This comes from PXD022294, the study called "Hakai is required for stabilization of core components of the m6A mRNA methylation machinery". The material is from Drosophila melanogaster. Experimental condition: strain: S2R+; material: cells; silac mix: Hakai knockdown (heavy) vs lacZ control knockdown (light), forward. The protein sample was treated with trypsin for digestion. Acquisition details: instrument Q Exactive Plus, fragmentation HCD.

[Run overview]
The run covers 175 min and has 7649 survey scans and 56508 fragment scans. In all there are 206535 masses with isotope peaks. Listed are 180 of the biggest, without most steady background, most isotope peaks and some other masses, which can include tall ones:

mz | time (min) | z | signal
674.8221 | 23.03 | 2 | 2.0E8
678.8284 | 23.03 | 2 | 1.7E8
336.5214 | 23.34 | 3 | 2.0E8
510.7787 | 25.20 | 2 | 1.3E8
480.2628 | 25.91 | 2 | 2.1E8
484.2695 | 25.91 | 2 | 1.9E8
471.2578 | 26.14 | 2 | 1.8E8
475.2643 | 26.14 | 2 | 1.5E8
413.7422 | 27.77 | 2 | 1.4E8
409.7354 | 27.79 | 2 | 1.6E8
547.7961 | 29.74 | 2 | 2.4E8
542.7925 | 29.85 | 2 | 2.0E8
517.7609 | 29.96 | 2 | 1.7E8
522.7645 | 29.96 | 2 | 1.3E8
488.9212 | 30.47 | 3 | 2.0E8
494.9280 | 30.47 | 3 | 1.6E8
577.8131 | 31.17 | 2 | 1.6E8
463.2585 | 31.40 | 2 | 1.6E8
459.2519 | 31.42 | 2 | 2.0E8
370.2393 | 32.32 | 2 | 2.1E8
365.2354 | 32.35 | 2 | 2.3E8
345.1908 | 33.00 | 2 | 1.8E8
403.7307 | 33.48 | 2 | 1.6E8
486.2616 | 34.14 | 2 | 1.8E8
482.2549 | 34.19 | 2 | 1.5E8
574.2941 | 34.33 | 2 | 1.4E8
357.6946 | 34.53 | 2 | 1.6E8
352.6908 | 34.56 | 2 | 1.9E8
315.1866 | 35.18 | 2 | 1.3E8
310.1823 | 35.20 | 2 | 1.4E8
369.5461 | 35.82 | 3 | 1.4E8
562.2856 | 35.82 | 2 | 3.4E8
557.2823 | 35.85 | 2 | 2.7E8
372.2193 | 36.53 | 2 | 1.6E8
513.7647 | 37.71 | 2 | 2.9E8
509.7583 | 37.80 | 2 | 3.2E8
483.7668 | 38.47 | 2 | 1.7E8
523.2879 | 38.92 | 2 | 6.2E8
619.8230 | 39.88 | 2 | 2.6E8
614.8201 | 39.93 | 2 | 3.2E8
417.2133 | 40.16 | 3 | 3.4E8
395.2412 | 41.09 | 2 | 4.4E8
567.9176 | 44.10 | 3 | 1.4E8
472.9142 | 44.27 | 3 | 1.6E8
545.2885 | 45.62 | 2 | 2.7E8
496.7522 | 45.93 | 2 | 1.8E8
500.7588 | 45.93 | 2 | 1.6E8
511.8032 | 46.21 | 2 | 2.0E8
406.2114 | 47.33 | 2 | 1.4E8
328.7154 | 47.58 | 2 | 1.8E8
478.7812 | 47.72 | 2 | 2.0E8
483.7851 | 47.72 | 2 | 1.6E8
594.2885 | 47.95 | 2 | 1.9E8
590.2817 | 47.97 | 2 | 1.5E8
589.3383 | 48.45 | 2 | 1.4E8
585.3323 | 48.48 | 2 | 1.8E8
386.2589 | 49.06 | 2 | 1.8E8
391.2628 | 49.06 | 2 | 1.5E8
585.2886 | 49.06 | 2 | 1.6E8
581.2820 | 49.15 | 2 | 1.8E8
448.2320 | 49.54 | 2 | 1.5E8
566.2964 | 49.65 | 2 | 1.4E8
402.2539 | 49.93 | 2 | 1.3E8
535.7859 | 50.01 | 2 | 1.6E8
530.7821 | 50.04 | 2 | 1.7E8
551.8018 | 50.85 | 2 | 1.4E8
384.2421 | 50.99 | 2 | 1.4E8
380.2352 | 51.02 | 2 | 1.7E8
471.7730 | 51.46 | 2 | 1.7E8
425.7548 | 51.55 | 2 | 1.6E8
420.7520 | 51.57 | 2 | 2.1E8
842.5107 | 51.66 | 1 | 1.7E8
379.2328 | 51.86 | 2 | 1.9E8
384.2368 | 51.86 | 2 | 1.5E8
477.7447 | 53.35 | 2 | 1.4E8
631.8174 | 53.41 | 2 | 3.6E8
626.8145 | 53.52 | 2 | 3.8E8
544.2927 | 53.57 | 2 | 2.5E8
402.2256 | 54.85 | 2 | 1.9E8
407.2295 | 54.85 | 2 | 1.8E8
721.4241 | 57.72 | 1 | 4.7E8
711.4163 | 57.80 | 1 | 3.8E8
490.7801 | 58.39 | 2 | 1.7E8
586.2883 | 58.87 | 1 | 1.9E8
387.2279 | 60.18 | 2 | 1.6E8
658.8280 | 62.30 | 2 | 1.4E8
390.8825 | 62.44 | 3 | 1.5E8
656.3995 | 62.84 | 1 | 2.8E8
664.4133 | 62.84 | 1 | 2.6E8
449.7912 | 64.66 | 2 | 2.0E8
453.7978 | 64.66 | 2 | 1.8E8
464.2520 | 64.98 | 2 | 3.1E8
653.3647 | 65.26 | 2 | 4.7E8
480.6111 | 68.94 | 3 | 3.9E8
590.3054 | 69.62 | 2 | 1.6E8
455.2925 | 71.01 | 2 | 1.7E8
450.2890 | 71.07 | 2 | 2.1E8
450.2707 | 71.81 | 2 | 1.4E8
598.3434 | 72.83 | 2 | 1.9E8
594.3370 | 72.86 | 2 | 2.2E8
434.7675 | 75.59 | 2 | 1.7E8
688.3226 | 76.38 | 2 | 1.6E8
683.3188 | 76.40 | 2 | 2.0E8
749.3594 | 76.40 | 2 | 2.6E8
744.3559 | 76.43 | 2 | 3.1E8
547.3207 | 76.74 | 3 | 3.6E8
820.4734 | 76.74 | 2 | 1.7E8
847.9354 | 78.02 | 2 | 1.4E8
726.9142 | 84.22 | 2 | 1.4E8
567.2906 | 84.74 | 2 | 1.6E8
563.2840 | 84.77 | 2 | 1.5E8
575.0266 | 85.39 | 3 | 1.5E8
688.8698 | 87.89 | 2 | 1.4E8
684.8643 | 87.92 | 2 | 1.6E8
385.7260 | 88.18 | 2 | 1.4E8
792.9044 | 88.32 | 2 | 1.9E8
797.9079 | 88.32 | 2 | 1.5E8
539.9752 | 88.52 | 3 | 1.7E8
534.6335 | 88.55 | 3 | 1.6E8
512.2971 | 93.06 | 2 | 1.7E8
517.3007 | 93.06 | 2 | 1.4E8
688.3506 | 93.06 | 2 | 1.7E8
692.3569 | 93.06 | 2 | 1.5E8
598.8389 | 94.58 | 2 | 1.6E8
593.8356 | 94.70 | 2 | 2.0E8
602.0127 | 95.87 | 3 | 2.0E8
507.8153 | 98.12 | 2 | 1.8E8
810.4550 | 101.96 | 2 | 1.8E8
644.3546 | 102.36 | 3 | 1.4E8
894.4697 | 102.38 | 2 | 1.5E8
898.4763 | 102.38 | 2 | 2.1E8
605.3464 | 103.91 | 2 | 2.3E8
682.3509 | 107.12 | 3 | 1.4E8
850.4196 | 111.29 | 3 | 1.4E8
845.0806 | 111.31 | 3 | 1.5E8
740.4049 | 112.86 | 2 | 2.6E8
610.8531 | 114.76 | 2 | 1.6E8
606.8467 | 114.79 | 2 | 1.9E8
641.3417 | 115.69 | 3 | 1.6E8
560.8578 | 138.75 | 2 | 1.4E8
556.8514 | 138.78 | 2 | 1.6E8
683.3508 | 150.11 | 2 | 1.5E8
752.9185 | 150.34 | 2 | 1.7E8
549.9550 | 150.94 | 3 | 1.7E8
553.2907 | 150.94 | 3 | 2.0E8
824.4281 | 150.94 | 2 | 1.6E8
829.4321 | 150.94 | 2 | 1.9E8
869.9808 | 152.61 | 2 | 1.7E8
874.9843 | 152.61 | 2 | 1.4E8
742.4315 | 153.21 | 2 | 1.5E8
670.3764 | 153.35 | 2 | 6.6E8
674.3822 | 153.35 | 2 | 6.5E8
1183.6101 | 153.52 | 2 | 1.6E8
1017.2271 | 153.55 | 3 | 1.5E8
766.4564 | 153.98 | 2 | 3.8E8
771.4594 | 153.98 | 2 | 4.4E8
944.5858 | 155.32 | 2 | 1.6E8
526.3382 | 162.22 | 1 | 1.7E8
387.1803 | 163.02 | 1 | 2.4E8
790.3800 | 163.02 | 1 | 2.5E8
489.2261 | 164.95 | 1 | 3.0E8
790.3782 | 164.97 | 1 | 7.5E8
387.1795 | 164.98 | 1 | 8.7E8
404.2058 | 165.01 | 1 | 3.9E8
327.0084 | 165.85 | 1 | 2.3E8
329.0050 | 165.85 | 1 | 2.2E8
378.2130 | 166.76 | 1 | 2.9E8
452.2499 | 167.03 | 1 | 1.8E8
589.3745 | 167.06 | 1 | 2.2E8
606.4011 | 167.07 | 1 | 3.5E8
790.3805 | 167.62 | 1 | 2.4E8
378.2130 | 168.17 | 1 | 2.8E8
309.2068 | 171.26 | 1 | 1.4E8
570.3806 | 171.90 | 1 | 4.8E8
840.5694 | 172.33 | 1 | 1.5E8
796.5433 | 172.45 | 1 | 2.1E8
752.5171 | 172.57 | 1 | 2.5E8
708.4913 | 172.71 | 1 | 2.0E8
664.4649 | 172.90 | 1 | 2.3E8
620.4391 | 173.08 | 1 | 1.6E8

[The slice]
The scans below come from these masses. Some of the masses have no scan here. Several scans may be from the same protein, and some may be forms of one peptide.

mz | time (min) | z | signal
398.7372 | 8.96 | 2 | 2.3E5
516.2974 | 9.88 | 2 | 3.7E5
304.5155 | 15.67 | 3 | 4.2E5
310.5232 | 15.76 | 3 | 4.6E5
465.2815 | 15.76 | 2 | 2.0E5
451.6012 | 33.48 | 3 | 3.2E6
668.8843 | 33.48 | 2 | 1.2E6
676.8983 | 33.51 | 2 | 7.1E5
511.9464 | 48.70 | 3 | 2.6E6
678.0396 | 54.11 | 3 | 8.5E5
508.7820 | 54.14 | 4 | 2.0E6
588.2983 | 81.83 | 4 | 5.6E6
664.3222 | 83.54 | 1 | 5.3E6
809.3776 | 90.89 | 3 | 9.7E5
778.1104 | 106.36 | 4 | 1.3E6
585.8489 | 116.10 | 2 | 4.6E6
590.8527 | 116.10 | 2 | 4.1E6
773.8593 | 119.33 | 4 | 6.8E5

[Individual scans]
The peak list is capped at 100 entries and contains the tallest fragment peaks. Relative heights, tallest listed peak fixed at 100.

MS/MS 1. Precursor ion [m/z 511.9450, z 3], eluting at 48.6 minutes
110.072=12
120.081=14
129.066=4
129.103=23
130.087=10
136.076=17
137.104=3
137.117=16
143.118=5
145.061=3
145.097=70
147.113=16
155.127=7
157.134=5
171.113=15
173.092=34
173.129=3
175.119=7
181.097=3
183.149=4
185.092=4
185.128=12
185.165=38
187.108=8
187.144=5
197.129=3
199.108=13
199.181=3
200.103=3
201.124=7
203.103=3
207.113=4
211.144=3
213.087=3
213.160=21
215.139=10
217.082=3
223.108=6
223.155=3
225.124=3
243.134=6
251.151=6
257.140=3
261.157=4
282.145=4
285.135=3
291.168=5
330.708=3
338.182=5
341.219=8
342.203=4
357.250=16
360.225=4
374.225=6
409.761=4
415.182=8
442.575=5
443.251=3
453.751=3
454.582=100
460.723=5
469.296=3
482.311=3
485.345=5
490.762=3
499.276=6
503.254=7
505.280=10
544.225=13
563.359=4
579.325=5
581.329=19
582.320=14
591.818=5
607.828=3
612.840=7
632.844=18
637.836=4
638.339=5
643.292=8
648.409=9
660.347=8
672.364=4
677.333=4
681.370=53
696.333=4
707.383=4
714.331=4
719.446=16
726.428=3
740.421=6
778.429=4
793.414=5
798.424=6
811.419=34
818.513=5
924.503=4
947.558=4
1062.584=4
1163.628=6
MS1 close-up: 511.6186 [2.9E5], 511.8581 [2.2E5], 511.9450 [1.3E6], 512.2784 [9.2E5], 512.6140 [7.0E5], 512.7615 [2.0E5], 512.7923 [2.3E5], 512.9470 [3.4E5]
Best hit: TAPTTDEVAYKPIK (0.99)
From: FI21110p1 (Dmel\CG15747, Q9VYE3)
Fragment annotation:
129.103: y1-H2O
130.087: y1-NH3
136.076: immonium Y
145.097: a2
147.113: y1
173.092: b2
357.250: y3
360.225: y6^2
409.761: y7^2
415.182: internal PTTD
454.582: y12^3
485.345: y4
544.225: internal PTTDE
582.320: y10^2
632.844: y11^2
643.292: internal PTTDEV
648.409: y5
672.364: y12-H2O^2
681.370: y12^2
719.446: y6
818.513: y7
947.558: y8
1062.584: y9
1163.628: y10

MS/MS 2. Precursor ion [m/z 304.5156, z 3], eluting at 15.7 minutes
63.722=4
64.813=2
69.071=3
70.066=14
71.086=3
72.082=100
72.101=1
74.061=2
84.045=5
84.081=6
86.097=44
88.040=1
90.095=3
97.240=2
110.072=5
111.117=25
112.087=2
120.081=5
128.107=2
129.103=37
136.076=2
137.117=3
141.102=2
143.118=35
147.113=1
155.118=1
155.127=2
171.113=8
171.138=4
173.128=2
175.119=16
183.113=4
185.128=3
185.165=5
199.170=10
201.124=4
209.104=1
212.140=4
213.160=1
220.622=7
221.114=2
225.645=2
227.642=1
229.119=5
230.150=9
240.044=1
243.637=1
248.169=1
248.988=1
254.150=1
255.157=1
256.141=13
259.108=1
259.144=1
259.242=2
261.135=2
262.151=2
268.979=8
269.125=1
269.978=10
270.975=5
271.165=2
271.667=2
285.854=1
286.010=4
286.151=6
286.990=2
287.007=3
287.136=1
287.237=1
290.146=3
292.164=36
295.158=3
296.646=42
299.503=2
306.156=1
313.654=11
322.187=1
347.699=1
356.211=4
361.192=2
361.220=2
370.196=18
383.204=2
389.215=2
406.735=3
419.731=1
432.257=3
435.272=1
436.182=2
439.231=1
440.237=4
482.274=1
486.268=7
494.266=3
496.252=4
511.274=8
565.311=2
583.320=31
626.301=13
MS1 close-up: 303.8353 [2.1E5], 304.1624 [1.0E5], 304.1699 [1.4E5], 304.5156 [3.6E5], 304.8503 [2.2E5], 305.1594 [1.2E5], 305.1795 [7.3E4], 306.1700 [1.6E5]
Best hit: VTKPPVDR (0.99)
From: FI21110p1 (Dmel\CG15747, Q9VYE3)
Fragment annotation:
70.066: immonium P
72.082: immonium V
74.061: immonium T
84.081: immonium K-NH3
88.040: immonium D
112.087: immonium R-NH3
173.128: a2
175.119: y1
183.113: b2-H2O
201.124: b2
243.637: y4^2
290.146: y2
292.164: y5^2
347.699: y6-NH3^2
356.211: y6^2
389.215: y3
406.735: y7^2
486.268: y4
565.311: y5-H2O
583.320: y5

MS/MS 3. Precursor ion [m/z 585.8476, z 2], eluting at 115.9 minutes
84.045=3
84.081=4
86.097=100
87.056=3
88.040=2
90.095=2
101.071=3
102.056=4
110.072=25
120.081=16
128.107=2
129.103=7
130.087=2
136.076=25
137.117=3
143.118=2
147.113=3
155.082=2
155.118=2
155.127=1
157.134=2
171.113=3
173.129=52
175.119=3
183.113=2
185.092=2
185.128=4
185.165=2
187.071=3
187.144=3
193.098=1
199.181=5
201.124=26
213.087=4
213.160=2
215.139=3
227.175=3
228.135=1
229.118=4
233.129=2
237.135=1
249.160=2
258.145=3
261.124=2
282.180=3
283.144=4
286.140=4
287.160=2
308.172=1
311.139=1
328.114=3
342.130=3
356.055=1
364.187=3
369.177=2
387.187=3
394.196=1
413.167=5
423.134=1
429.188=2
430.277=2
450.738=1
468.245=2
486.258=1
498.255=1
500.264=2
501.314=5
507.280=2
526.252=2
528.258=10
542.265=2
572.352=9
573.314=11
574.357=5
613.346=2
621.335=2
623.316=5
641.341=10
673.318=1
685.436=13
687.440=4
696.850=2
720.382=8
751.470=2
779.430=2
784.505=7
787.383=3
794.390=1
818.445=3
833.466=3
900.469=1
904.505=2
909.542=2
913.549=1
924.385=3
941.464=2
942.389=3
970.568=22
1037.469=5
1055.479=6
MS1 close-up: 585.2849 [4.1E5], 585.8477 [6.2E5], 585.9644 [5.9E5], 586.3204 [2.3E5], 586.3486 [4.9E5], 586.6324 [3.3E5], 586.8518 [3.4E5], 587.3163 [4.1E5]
Best hit: TVGEVLAAALAR (0.99)
From: FI21110p1 (Dmel\CG15747, Q9VYE3)
Fragment annotation:
84.045: immonium E-H2O
86.097: immonium L/I
102.056: immonium E
157.134: internal LA-CO
173.129: a2
175.119: y1
183.113: b2-H2O
185.128: internal LA
185.165: internal VL-CO
187.071: internal GE
201.124: b2
213.160: internal VL
229.118: internal EV
258.145: b3
286.140: internal VGE
369.177: b4-H2O
387.187: b4
430.277: y4
468.245: b5-H2O
486.258: b5
501.314: y5
572.352: y6
685.436: y7
784.505: y8
913.549: y9
970.568: y10

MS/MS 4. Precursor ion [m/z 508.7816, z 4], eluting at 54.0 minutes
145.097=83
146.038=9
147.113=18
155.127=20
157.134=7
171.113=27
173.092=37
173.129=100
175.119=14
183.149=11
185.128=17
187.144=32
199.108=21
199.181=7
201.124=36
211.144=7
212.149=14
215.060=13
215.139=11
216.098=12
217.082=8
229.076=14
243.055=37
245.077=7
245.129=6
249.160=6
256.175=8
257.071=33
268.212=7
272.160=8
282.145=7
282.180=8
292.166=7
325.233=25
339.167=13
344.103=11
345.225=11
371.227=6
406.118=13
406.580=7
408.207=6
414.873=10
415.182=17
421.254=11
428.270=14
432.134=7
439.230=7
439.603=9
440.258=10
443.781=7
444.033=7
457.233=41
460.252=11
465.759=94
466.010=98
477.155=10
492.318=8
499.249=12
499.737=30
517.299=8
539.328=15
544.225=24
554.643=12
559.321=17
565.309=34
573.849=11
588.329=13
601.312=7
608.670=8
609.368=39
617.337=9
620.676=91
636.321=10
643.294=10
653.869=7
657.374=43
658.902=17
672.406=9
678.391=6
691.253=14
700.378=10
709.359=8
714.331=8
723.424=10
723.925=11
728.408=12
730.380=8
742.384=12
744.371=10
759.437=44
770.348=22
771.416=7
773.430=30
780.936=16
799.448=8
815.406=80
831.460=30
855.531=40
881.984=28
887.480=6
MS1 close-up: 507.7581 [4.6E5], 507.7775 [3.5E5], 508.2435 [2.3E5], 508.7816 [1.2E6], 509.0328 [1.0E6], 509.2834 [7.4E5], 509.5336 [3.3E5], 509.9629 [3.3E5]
Relative to scan 1, this peptide measures about 498.28 Da heavier. The peaks in common include that scan's b2 and y1. Shifted by that mass, divided by the ion's charge: that scan's y3 to 855.531 (y8 here), y6^2 to 609.368 (y11^2 here), y7^2 to 658.902 (y12^2 here), y10^2 to 831.460 (y15^2 here), y11^2 to 881.984 (y16^2 here).
Best hit: TAPTTDEVAYKPIKAEAVK (0.99)
From: FI21110p1 (Dmel\CG15747, Q9VYE3)
Fragment annotation:
145.097: a2
147.113: y1
173.092: b2
371.227: y7-NH3^2
406.580: y11^3
415.182: internal PTTD
428.270: y8^2
439.603: y12^3
465.759: y17^4
466.010: y17^4 13C
492.318: y9^2
517.299: y5
544.225: internal PTTDE
554.643: y15^3
573.849: y10^2
588.329: y16^3
609.368: y11^2
620.676: y17^3
643.294: internal PTTDEV
658.902: y12^2
723.424: y13^2
723.925: y13^2 13C
780.936: y14^2
831.460: y15^2
855.531: y8
881.984: y16^2

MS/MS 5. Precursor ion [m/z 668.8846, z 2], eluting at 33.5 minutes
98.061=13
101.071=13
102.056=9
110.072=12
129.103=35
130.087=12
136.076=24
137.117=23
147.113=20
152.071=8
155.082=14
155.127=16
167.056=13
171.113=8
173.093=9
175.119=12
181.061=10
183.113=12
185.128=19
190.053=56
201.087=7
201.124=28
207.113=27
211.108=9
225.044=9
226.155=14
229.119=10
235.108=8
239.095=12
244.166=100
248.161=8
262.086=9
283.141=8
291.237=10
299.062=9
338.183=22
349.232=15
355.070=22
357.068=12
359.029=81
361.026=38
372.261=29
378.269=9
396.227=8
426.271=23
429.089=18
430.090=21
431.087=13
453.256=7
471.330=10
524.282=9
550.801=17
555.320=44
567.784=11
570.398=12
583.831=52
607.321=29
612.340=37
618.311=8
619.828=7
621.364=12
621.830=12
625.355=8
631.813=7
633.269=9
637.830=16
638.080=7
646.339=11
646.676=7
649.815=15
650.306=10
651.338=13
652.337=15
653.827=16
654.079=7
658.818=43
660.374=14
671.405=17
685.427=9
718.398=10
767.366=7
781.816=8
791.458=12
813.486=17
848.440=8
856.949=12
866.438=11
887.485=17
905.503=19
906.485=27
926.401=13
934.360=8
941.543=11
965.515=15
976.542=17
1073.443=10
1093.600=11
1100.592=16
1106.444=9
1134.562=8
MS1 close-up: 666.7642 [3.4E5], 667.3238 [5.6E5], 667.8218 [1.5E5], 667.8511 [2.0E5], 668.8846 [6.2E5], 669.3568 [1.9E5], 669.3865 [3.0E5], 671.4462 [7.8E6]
Best hit: LGGPAQQDVVKPK (0.99)
From: FI21110p1 (Dmel\CG15747, Q9VYE3)
Fragment annotation:
101.071: immonium Q
129.103: y1-H2O
130.087: y1-NH3
147.113: y1
171.113: b2
226.155: y2-H2O
244.166: y2
283.141: internal GGPA
372.261: y3
396.227: b5
471.330: y4
524.282: b6
555.320: y10^2
570.398: y5
583.831: y11^2
612.340: y12^2
652.337: b7
660.374: parent-NH3^2
685.427: y6
767.366: b8
813.486: y7
866.438: b9
941.543: y8
965.515: b10
1093.600: b11

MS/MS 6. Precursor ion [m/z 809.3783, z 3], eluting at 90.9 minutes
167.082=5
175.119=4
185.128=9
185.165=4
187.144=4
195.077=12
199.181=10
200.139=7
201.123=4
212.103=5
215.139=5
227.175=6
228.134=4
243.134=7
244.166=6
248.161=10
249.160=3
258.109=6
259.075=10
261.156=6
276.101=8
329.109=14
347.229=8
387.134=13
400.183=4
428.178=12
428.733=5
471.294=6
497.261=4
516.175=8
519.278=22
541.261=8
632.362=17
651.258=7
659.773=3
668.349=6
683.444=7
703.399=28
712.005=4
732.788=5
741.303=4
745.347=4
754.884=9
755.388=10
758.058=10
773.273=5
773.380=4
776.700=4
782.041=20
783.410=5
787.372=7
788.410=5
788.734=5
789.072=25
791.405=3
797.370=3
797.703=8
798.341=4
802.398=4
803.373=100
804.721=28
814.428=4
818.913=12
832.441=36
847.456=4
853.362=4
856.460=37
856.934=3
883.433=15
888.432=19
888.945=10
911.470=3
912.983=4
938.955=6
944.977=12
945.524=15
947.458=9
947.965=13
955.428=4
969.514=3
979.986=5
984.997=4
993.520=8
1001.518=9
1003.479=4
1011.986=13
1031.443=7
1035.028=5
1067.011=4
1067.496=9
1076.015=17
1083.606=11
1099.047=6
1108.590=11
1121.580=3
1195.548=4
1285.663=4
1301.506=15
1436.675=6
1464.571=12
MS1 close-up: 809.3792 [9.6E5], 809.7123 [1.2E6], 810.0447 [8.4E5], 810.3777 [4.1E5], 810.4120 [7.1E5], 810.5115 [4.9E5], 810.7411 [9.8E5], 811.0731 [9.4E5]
Best hit: QM(ox)QEQEQRDEYLEAIGDVTK (0.99)
From: FI21110p1 (Dmel\CG15747, Q9VYE3)
Fragment annotation:
185.128: internal AI
201.123: internal VT
212.103: b2-CH4SO
215.139: internal LE-CO
243.134: internal LE
248.161: y2
258.109: internal QE
259.075: b2-NH3
276.101: b2
347.229: y3
387.134: b3-NH3
516.175: b4-NH3
519.278: y5
632.362: y6
651.258: b10-NH3^2
659.773: b10^2
703.399: y7
732.788: b11-NH3^2
741.303: b11^2
754.884: y13^2
755.388: y13^2 13C
773.273: b6-NH3
803.373: parent-H2O^3
814.428: y8-H2O
818.913: y14^2
832.441: y8
853.362: b13-H2O^2
883.433: y15^2
938.955: y16-NH3^2
945.524: y9
947.458: y16^2
947.965: y16^2 13C
1003.479: y17-NH3^2
1011.986: y17^2
1031.443: b17-H2O^2
1067.011: y18-H2O^2
1067.496: y18-NH3^2
1076.015: y18^2
1108.590: y10
1301.506: b10-NH3
1464.571: b11-NH3

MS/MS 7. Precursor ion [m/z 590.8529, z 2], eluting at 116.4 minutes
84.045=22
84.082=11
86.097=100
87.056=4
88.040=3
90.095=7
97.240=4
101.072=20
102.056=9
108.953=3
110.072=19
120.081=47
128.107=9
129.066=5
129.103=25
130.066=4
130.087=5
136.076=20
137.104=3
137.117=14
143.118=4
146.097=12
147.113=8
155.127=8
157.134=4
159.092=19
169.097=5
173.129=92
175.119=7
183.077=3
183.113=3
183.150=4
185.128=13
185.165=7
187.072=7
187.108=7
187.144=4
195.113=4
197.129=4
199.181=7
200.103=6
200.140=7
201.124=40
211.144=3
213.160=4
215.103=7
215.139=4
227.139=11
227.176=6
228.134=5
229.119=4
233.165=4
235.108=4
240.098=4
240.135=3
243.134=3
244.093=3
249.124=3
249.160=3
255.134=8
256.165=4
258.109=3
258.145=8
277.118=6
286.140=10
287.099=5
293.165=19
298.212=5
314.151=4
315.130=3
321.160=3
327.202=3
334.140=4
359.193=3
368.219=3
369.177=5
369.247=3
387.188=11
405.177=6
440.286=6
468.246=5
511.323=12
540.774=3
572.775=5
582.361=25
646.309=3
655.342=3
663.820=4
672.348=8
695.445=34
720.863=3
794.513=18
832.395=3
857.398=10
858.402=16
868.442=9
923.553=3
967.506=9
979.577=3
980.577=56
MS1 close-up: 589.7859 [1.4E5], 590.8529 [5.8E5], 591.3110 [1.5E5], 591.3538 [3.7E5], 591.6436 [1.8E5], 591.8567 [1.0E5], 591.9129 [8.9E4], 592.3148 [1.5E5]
Relative to scan 3, the neutral mass is about 10.01 Da heavier. The peaks in common include that scan's b2, b3 and b4. Moved by the same mass: that scan's y1 to 185.128, y4 to 440.286, y5 to 511.323, y6 to 582.361, y7 to 695.445.
Best hit: TVGEVLAAALAR(+10) (0.99)
From: FI21110p1 (Dmel\CG15747, Q9VYE3)
Fragment annotation:
84.045: immonium E-H2O
86.097: immonium L/I
102.056: immonium E
173.129: a2
183.113: b2-H2O
185.128: y1
185.165: internal VL-CO
187.072: internal GE
201.124: b2
213.160: internal VL
229.119: internal EV
240.135: b3-H2O
256.165: y2
258.145: b3
286.140: internal VGE
327.202: internal LAAA
359.193: a4
369.177: b4-H2O
369.247: y3
387.188: b4
440.286: y4
468.246: b5-H2O
511.323: y5
582.361: y6
695.445: y7
794.513: y8
923.553: y9
980.577: y10

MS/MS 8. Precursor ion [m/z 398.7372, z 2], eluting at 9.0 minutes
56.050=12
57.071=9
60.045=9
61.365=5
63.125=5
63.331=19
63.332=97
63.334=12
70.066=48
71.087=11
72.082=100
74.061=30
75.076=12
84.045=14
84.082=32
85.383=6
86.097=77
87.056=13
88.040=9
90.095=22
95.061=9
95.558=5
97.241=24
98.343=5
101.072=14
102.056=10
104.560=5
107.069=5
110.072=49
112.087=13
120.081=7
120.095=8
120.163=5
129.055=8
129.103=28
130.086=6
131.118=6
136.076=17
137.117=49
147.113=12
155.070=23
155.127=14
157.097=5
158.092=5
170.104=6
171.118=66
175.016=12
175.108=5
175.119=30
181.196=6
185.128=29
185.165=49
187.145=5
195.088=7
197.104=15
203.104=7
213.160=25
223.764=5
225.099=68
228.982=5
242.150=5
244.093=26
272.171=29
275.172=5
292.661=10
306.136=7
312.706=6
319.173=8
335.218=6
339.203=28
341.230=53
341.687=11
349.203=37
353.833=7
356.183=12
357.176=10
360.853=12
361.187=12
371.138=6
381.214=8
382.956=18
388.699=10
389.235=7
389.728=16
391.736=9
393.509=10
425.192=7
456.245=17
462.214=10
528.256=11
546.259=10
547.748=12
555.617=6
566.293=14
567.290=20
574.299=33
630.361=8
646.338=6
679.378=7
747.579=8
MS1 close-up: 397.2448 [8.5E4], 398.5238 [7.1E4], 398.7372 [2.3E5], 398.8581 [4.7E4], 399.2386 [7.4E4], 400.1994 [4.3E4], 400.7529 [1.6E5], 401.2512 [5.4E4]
Best hit: unassigned

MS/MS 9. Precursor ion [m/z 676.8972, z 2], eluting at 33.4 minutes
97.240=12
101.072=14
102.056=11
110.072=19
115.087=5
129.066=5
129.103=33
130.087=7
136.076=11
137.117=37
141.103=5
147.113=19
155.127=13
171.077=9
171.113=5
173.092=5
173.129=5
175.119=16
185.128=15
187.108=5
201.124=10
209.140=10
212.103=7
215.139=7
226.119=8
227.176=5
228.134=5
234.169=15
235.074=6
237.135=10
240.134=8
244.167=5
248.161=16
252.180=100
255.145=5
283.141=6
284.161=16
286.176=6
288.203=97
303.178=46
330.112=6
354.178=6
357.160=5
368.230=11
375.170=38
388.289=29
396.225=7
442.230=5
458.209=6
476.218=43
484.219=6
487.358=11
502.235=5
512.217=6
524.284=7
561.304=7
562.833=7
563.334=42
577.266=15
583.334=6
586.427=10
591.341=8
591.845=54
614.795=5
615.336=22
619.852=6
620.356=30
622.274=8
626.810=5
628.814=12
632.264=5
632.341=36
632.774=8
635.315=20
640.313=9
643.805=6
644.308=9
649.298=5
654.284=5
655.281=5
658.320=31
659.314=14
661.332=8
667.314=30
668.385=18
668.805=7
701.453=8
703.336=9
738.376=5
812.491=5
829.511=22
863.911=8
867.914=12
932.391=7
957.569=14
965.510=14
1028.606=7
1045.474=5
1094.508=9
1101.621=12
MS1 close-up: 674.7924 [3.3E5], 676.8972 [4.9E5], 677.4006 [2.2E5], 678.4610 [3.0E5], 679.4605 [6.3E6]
Relative to scan 5, the neutral mass is about 16.03 Da heavier. Shared peaks include that scan's b2, b5, b6 and b10. Shifted by that mass: scan 5's y3 to 388.289, y4 to 487.358, y5 to 586.427, y6 to 701.453, y7 to 829.511.
Best hit: LGGPAQQDVVK(+8)PK(+8) (0.99)
From: FI21110p1 (Dmel\CG15747, Q9VYE3)
Fragment annotation:
101.072: immonium Q
137.117: y1-H2O
155.127: y1
171.113: b2
212.103: internal GGP
226.119: internal GPA
228.134: b3
234.169: y2-H2O
252.180: y2
283.141: internal GGPA
354.178: internal GPAQ
368.230: a5
388.289: y3
396.225: b5
442.230: internal QDVV
487.358: y4
524.284: b6
563.334: y10^2
583.334: y11-NH3^2
586.427: y5
591.845: y11^2
620.356: y12^2
635.315: b7-NH3
668.385: parent-NH3^2
701.453: y6
812.491: y7-NH3
829.511: y7
957.569: y8
965.510: b10
1028.606: y9
1101.621: b11

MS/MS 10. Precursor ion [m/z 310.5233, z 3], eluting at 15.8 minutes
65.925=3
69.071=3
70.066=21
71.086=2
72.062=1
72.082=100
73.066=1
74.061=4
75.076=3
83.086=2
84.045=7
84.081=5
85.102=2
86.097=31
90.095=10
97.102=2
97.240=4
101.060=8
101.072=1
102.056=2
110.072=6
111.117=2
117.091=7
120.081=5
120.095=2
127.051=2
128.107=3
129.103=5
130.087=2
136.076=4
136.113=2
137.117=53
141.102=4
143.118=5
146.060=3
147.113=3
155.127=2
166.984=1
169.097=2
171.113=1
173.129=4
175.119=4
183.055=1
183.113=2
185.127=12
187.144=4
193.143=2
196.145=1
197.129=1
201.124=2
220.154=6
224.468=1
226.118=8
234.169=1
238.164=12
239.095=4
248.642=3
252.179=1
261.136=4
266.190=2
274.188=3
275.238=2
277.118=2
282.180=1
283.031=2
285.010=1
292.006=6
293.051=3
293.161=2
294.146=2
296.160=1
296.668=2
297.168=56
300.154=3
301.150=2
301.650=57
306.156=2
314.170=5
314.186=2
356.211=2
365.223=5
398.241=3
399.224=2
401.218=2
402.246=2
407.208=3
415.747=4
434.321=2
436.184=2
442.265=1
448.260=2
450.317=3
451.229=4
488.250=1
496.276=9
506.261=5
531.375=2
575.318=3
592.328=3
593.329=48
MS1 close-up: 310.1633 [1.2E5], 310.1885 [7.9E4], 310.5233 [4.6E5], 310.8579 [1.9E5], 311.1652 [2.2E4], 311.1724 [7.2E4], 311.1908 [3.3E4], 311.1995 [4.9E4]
Compared with scan 2, this peptide measures about 18.02 Da heavier. The peaks in common include that scan's b2. Moved by the same mass, divided by the ion's charge: scan 2's y6^2 to 365.223, y7^2 to 415.747.
Best hit: VTK(+8)PPVDR(+10) (0.99)
From: FI21110p1 (Dmel\CG15747, Q9VYE3)
Fragment annotation:
70.066: immonium P
72.082: immonium V
74.061: immonium T
173.129: a2
183.113: b2-H2O
185.127: y1
197.129: internal PV
201.124: b2
220.154: internal TK(+8)-H2O
234.169: internal K(+8)P
238.164: internal TK(+8)
248.642: y4^2
297.168: y5^2
300.154: y2
365.223: y6^2
399.224: y3
415.747: y7^2
496.276: y4
575.318: y5-H2O
593.329: y5

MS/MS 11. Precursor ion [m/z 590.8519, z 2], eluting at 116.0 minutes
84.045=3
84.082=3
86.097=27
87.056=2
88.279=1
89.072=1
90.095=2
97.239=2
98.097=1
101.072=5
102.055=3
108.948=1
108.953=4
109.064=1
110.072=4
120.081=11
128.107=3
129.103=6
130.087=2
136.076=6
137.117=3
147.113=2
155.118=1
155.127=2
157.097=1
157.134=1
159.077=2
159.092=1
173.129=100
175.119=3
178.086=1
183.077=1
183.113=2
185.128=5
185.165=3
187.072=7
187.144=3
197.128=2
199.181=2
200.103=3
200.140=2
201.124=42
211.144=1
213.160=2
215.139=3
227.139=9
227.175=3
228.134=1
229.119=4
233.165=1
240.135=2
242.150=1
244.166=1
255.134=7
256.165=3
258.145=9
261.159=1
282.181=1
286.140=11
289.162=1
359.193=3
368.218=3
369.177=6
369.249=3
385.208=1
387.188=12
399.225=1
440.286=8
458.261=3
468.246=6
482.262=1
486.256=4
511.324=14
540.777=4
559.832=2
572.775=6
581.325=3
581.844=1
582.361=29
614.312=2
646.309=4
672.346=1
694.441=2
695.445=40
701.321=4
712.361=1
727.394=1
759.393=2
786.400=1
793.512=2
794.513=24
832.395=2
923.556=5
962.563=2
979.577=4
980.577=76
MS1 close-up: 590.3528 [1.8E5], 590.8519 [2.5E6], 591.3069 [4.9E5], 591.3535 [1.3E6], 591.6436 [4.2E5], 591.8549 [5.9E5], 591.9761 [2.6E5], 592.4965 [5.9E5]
Same precursor as scan 7 and at about the same time. Recurring here: scan 7's y3, y4, y5, y6, y7, y8, y9 and y10.
Best hit: TVGEVLAAALAR(+10) (0.99)
From: FI21110p1 (Dmel\CG15747, Q9VYE3)
Fragment annotation:
84.045: immonium E-H2O
86.097: immonium L/I
102.055: immonium E
129.103: internal VG-CO
157.097: internal VG
159.077: internal GE-CO
173.129: a2
183.113: b2-H2O
185.128: y1
185.165: internal VL-CO
187.072: internal GE
201.124: b2
213.160: internal VL
229.119: internal EV
240.135: b3-H2O
256.165: y2
258.145: b3
286.140: internal VGE
359.193: a4
369.177: b4-H2O
369.249: y3
385.208: internal VGEV
387.188: b4
399.225: internal GEVL
440.286: y4
458.261: a5
468.246: b5-H2O
486.256: b5
511.324: y5
581.325: b6-H2O
581.844: parent-H2O^2
582.361: y6
695.445: y7
794.513: y8
923.556: y9
962.563: y10-H2O
980.577: y10

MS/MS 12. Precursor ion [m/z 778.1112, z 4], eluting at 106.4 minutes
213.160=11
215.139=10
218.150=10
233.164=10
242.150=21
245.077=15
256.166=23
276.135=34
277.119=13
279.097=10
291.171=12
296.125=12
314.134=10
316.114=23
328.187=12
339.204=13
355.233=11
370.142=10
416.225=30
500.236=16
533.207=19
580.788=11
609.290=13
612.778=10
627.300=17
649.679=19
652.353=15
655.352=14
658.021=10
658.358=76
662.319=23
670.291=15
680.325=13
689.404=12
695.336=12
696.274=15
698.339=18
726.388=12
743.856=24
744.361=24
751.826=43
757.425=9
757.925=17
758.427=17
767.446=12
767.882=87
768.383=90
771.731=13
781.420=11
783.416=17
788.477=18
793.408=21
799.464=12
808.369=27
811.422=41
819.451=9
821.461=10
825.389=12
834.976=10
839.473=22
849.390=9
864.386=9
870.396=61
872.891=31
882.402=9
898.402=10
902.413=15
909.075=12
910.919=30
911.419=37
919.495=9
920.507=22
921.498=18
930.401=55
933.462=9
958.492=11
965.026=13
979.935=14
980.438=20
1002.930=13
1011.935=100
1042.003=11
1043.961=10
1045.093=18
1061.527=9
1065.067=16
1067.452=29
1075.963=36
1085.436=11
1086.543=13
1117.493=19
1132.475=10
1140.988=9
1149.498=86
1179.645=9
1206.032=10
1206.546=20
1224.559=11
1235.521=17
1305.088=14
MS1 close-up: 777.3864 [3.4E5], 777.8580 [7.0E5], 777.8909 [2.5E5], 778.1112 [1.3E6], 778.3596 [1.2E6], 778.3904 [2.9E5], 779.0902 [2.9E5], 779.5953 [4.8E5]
Best hit: ALAEDPTIFQYDELYDDM(ox)DSKREEAK isolated at M+1 (0.99)
From: FI21110p1 (Dmel\CG15747, Q9VYE3)
Fragment annotation:
218.150: y2
256.166: b3
296.125: internal DPT-H2O
314.134: internal DPT
316.114: internal AED
500.236: b5
612.778: y10^2
670.291: y11^2
680.325: b7-H2O
698.339: b7
751.826: y12^2
793.408: b8-H2O
808.369: y13^2
811.422: b8
864.386: y14-NH3^2
870.396: y21^3
872.891: y14^2
898.402: y15-CH4SO^2
930.401: y15^2
958.492: b9
979.935: y16-CH4SO^2
980.438: y16-CH4SO^2 13C
1002.930: y16-H2O^2
1011.935: y16^2
1043.961: y17-CH4SO^2
1067.452: y17-NH3^2
1075.963: y17^2
1086.543: b10
1117.493: y18-CH4SO^2
1140.988: y18-NH3^2
1149.498: y18^2
1206.032: y19^2
1206.546: y10-H2O
1224.559: y10
1305.088: y21^2

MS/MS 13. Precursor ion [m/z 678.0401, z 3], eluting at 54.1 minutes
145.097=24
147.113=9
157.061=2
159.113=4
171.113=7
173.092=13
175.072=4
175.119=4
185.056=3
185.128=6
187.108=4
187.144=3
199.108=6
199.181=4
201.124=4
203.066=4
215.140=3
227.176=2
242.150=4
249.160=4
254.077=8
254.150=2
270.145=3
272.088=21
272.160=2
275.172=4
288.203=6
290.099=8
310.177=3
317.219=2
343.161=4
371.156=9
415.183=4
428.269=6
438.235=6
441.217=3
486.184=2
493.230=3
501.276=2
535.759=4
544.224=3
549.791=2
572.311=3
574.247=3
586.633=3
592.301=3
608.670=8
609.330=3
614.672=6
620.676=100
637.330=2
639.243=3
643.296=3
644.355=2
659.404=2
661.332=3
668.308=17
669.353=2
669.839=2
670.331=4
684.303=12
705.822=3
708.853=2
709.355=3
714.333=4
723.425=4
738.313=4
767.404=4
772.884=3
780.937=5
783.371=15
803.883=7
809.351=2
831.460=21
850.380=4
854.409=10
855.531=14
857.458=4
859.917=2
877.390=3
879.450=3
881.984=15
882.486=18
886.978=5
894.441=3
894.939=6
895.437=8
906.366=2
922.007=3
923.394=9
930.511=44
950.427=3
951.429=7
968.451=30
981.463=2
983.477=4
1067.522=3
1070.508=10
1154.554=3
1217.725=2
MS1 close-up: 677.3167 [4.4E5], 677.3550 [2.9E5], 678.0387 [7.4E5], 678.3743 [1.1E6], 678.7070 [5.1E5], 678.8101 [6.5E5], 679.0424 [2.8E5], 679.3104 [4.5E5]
Same neutral mass as scan 4, in a different charge state and at about the same time. Shared peaks include scan 4's y1, y8, y8^2, y13^2, y14^2, y15^2, y16^2 and y17^3.
Best hit: TAPTTDEVAYKPIKAEAVK (0.99)
From: FI21110p1 (Dmel\CG15747, Q9VYE3)
Fragment annotation:
145.097: a2
147.113: y1
159.113: y3^2
173.092: b2
242.150: a3
270.145: b3
317.219: y3
415.183: internal PTTD
428.269: y8^2
544.224: internal PTTDE
620.676: y17^3
643.296: internal PTTDEV
644.355: y18^3
723.425: y13^2
780.937: y14^2
831.460: y15^2
855.531: y8
881.984: y16^2
882.486: y16^2 13C
930.511: y17^2
1217.725: y11

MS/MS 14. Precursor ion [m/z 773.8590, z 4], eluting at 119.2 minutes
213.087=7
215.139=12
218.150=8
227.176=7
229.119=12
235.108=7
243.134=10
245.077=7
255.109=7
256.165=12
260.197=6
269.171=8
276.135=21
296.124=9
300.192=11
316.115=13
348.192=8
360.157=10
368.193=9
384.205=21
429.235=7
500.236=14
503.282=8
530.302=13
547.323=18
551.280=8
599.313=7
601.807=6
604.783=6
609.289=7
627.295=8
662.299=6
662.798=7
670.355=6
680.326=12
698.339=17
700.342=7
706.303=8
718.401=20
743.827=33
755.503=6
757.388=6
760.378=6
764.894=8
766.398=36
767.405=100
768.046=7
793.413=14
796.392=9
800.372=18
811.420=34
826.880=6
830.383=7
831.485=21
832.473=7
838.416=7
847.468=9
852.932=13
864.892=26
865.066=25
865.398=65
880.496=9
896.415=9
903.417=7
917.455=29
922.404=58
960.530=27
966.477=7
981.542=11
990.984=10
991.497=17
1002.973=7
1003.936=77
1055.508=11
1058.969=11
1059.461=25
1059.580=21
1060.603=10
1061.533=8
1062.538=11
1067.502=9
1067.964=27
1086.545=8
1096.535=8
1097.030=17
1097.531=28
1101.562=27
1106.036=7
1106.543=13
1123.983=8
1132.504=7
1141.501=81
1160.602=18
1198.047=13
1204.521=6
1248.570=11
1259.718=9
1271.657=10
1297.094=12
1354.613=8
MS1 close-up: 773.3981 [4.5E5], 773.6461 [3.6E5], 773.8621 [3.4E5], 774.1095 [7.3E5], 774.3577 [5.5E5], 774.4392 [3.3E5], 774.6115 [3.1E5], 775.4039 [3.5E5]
Best hit: ALAEDPTIFQYDELYDDMDSKREEAK (0.99)
From: FI21110p1 (Dmel\CG15747, Q9VYE3)
Fragment annotation:
218.150: y2
256.165: b3
316.115: internal AED
500.236: b5
604.783: y10^2
662.299: y11^2
662.798: y11^2 13C
680.326: b7-H2O
698.339: b7
743.827: y12^2
793.413: b8-H2O
800.372: y13^2
811.420: b8
847.468: y7
864.892: y14^2
865.066: y21^3
865.398: y21^3 13C
903.417: y22^3
922.404: y15^2
1003.936: y16^2
1058.969: y17-H2O^2
1059.461: y17-NH3^2
1067.964: y17^2
1086.545: b10
1132.504: y18-H2O^2
1141.501: y18^2
1198.047: y19^2
1248.570: y20^2
1297.094: y21^2
1354.613: y22^2

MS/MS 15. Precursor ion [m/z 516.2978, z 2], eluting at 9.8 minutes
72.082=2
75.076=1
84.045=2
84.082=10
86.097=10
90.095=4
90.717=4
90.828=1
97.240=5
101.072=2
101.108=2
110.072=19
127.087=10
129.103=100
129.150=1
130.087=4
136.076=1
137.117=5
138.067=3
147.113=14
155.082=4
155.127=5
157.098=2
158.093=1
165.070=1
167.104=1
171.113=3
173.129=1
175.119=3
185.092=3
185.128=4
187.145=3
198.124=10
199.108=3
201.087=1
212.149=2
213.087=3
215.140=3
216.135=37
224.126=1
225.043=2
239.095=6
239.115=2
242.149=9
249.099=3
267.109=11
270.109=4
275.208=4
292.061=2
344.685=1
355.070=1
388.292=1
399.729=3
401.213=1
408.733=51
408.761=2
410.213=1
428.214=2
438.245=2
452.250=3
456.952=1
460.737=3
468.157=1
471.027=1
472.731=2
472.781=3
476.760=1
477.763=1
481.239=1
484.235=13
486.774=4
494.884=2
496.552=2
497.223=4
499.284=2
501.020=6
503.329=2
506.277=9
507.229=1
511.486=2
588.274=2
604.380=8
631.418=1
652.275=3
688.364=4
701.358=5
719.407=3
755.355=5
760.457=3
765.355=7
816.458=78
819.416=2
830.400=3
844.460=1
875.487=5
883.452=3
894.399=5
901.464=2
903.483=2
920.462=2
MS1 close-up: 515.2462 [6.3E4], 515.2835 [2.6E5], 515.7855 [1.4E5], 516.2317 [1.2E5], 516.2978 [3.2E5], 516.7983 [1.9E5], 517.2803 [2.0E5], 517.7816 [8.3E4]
Best hit: none found

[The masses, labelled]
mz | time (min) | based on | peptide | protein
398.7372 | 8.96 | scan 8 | unknown | -
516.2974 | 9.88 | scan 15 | unknown | -
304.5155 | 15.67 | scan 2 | VTKPPVDR | FI21110p1 (Q9VYE3)
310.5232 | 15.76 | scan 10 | VTK(+8)PPVDR(+10) | FI21110p1 (Q9VYE3)
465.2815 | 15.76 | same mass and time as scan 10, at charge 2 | VTK(+8)PPVDR(+10) | FI21110p1 (Q9VYE3)
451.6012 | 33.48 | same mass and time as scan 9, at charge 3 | LGGPAQQDVVK(+8)PK(+8) | FI21110p1 (Q9VYE3)
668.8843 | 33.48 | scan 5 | LGGPAQQDVVKPK | FI21110p1 (Q9VYE3)
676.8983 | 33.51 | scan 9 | LGGPAQQDVVK(+8)PK(+8) | FI21110p1 (Q9VYE3)
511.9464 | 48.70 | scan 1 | TAPTTDEVAYKPIK | FI21110p1 (Q9VYE3)
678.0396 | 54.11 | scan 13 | TAPTTDEVAYKPIKAEAVK | FI21110p1 (Q9VYE3)
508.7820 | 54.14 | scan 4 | TAPTTDEVAYKPIKAEAVK | FI21110p1 (Q9VYE3)
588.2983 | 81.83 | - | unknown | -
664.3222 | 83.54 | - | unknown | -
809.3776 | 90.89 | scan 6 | QM(ox)QEQEQRDEYLEAIGDVTK | FI21110p1 (Q9VYE3)
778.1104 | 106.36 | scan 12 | ALAEDPTIFQYDELYDDM(ox)DSKREEAK isolated at M+1 | FI21110p1 (Q9VYE3)
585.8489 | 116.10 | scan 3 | TVGEVLAAALAR | FI21110p1 (Q9VYE3)
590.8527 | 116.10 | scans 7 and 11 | TVGEVLAAALAR(+10) | FI21110p1 (Q9VYE3)
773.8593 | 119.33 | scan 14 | ALAEDPTIFQYDELYDDMDSKREEAK | FI21110p1 (Q9VYE3)

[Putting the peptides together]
- Scans 1, 2, 3, 4, 5, 6, 7, 9, 10, 11, 12, 13 and 14: 7 peptides of FI21110p1 (Dmel\CG15747, Q9VYE3). These scans cover residues 70-95, 161-180, 196-227, 351-358 and 366-377 of its 387 residues.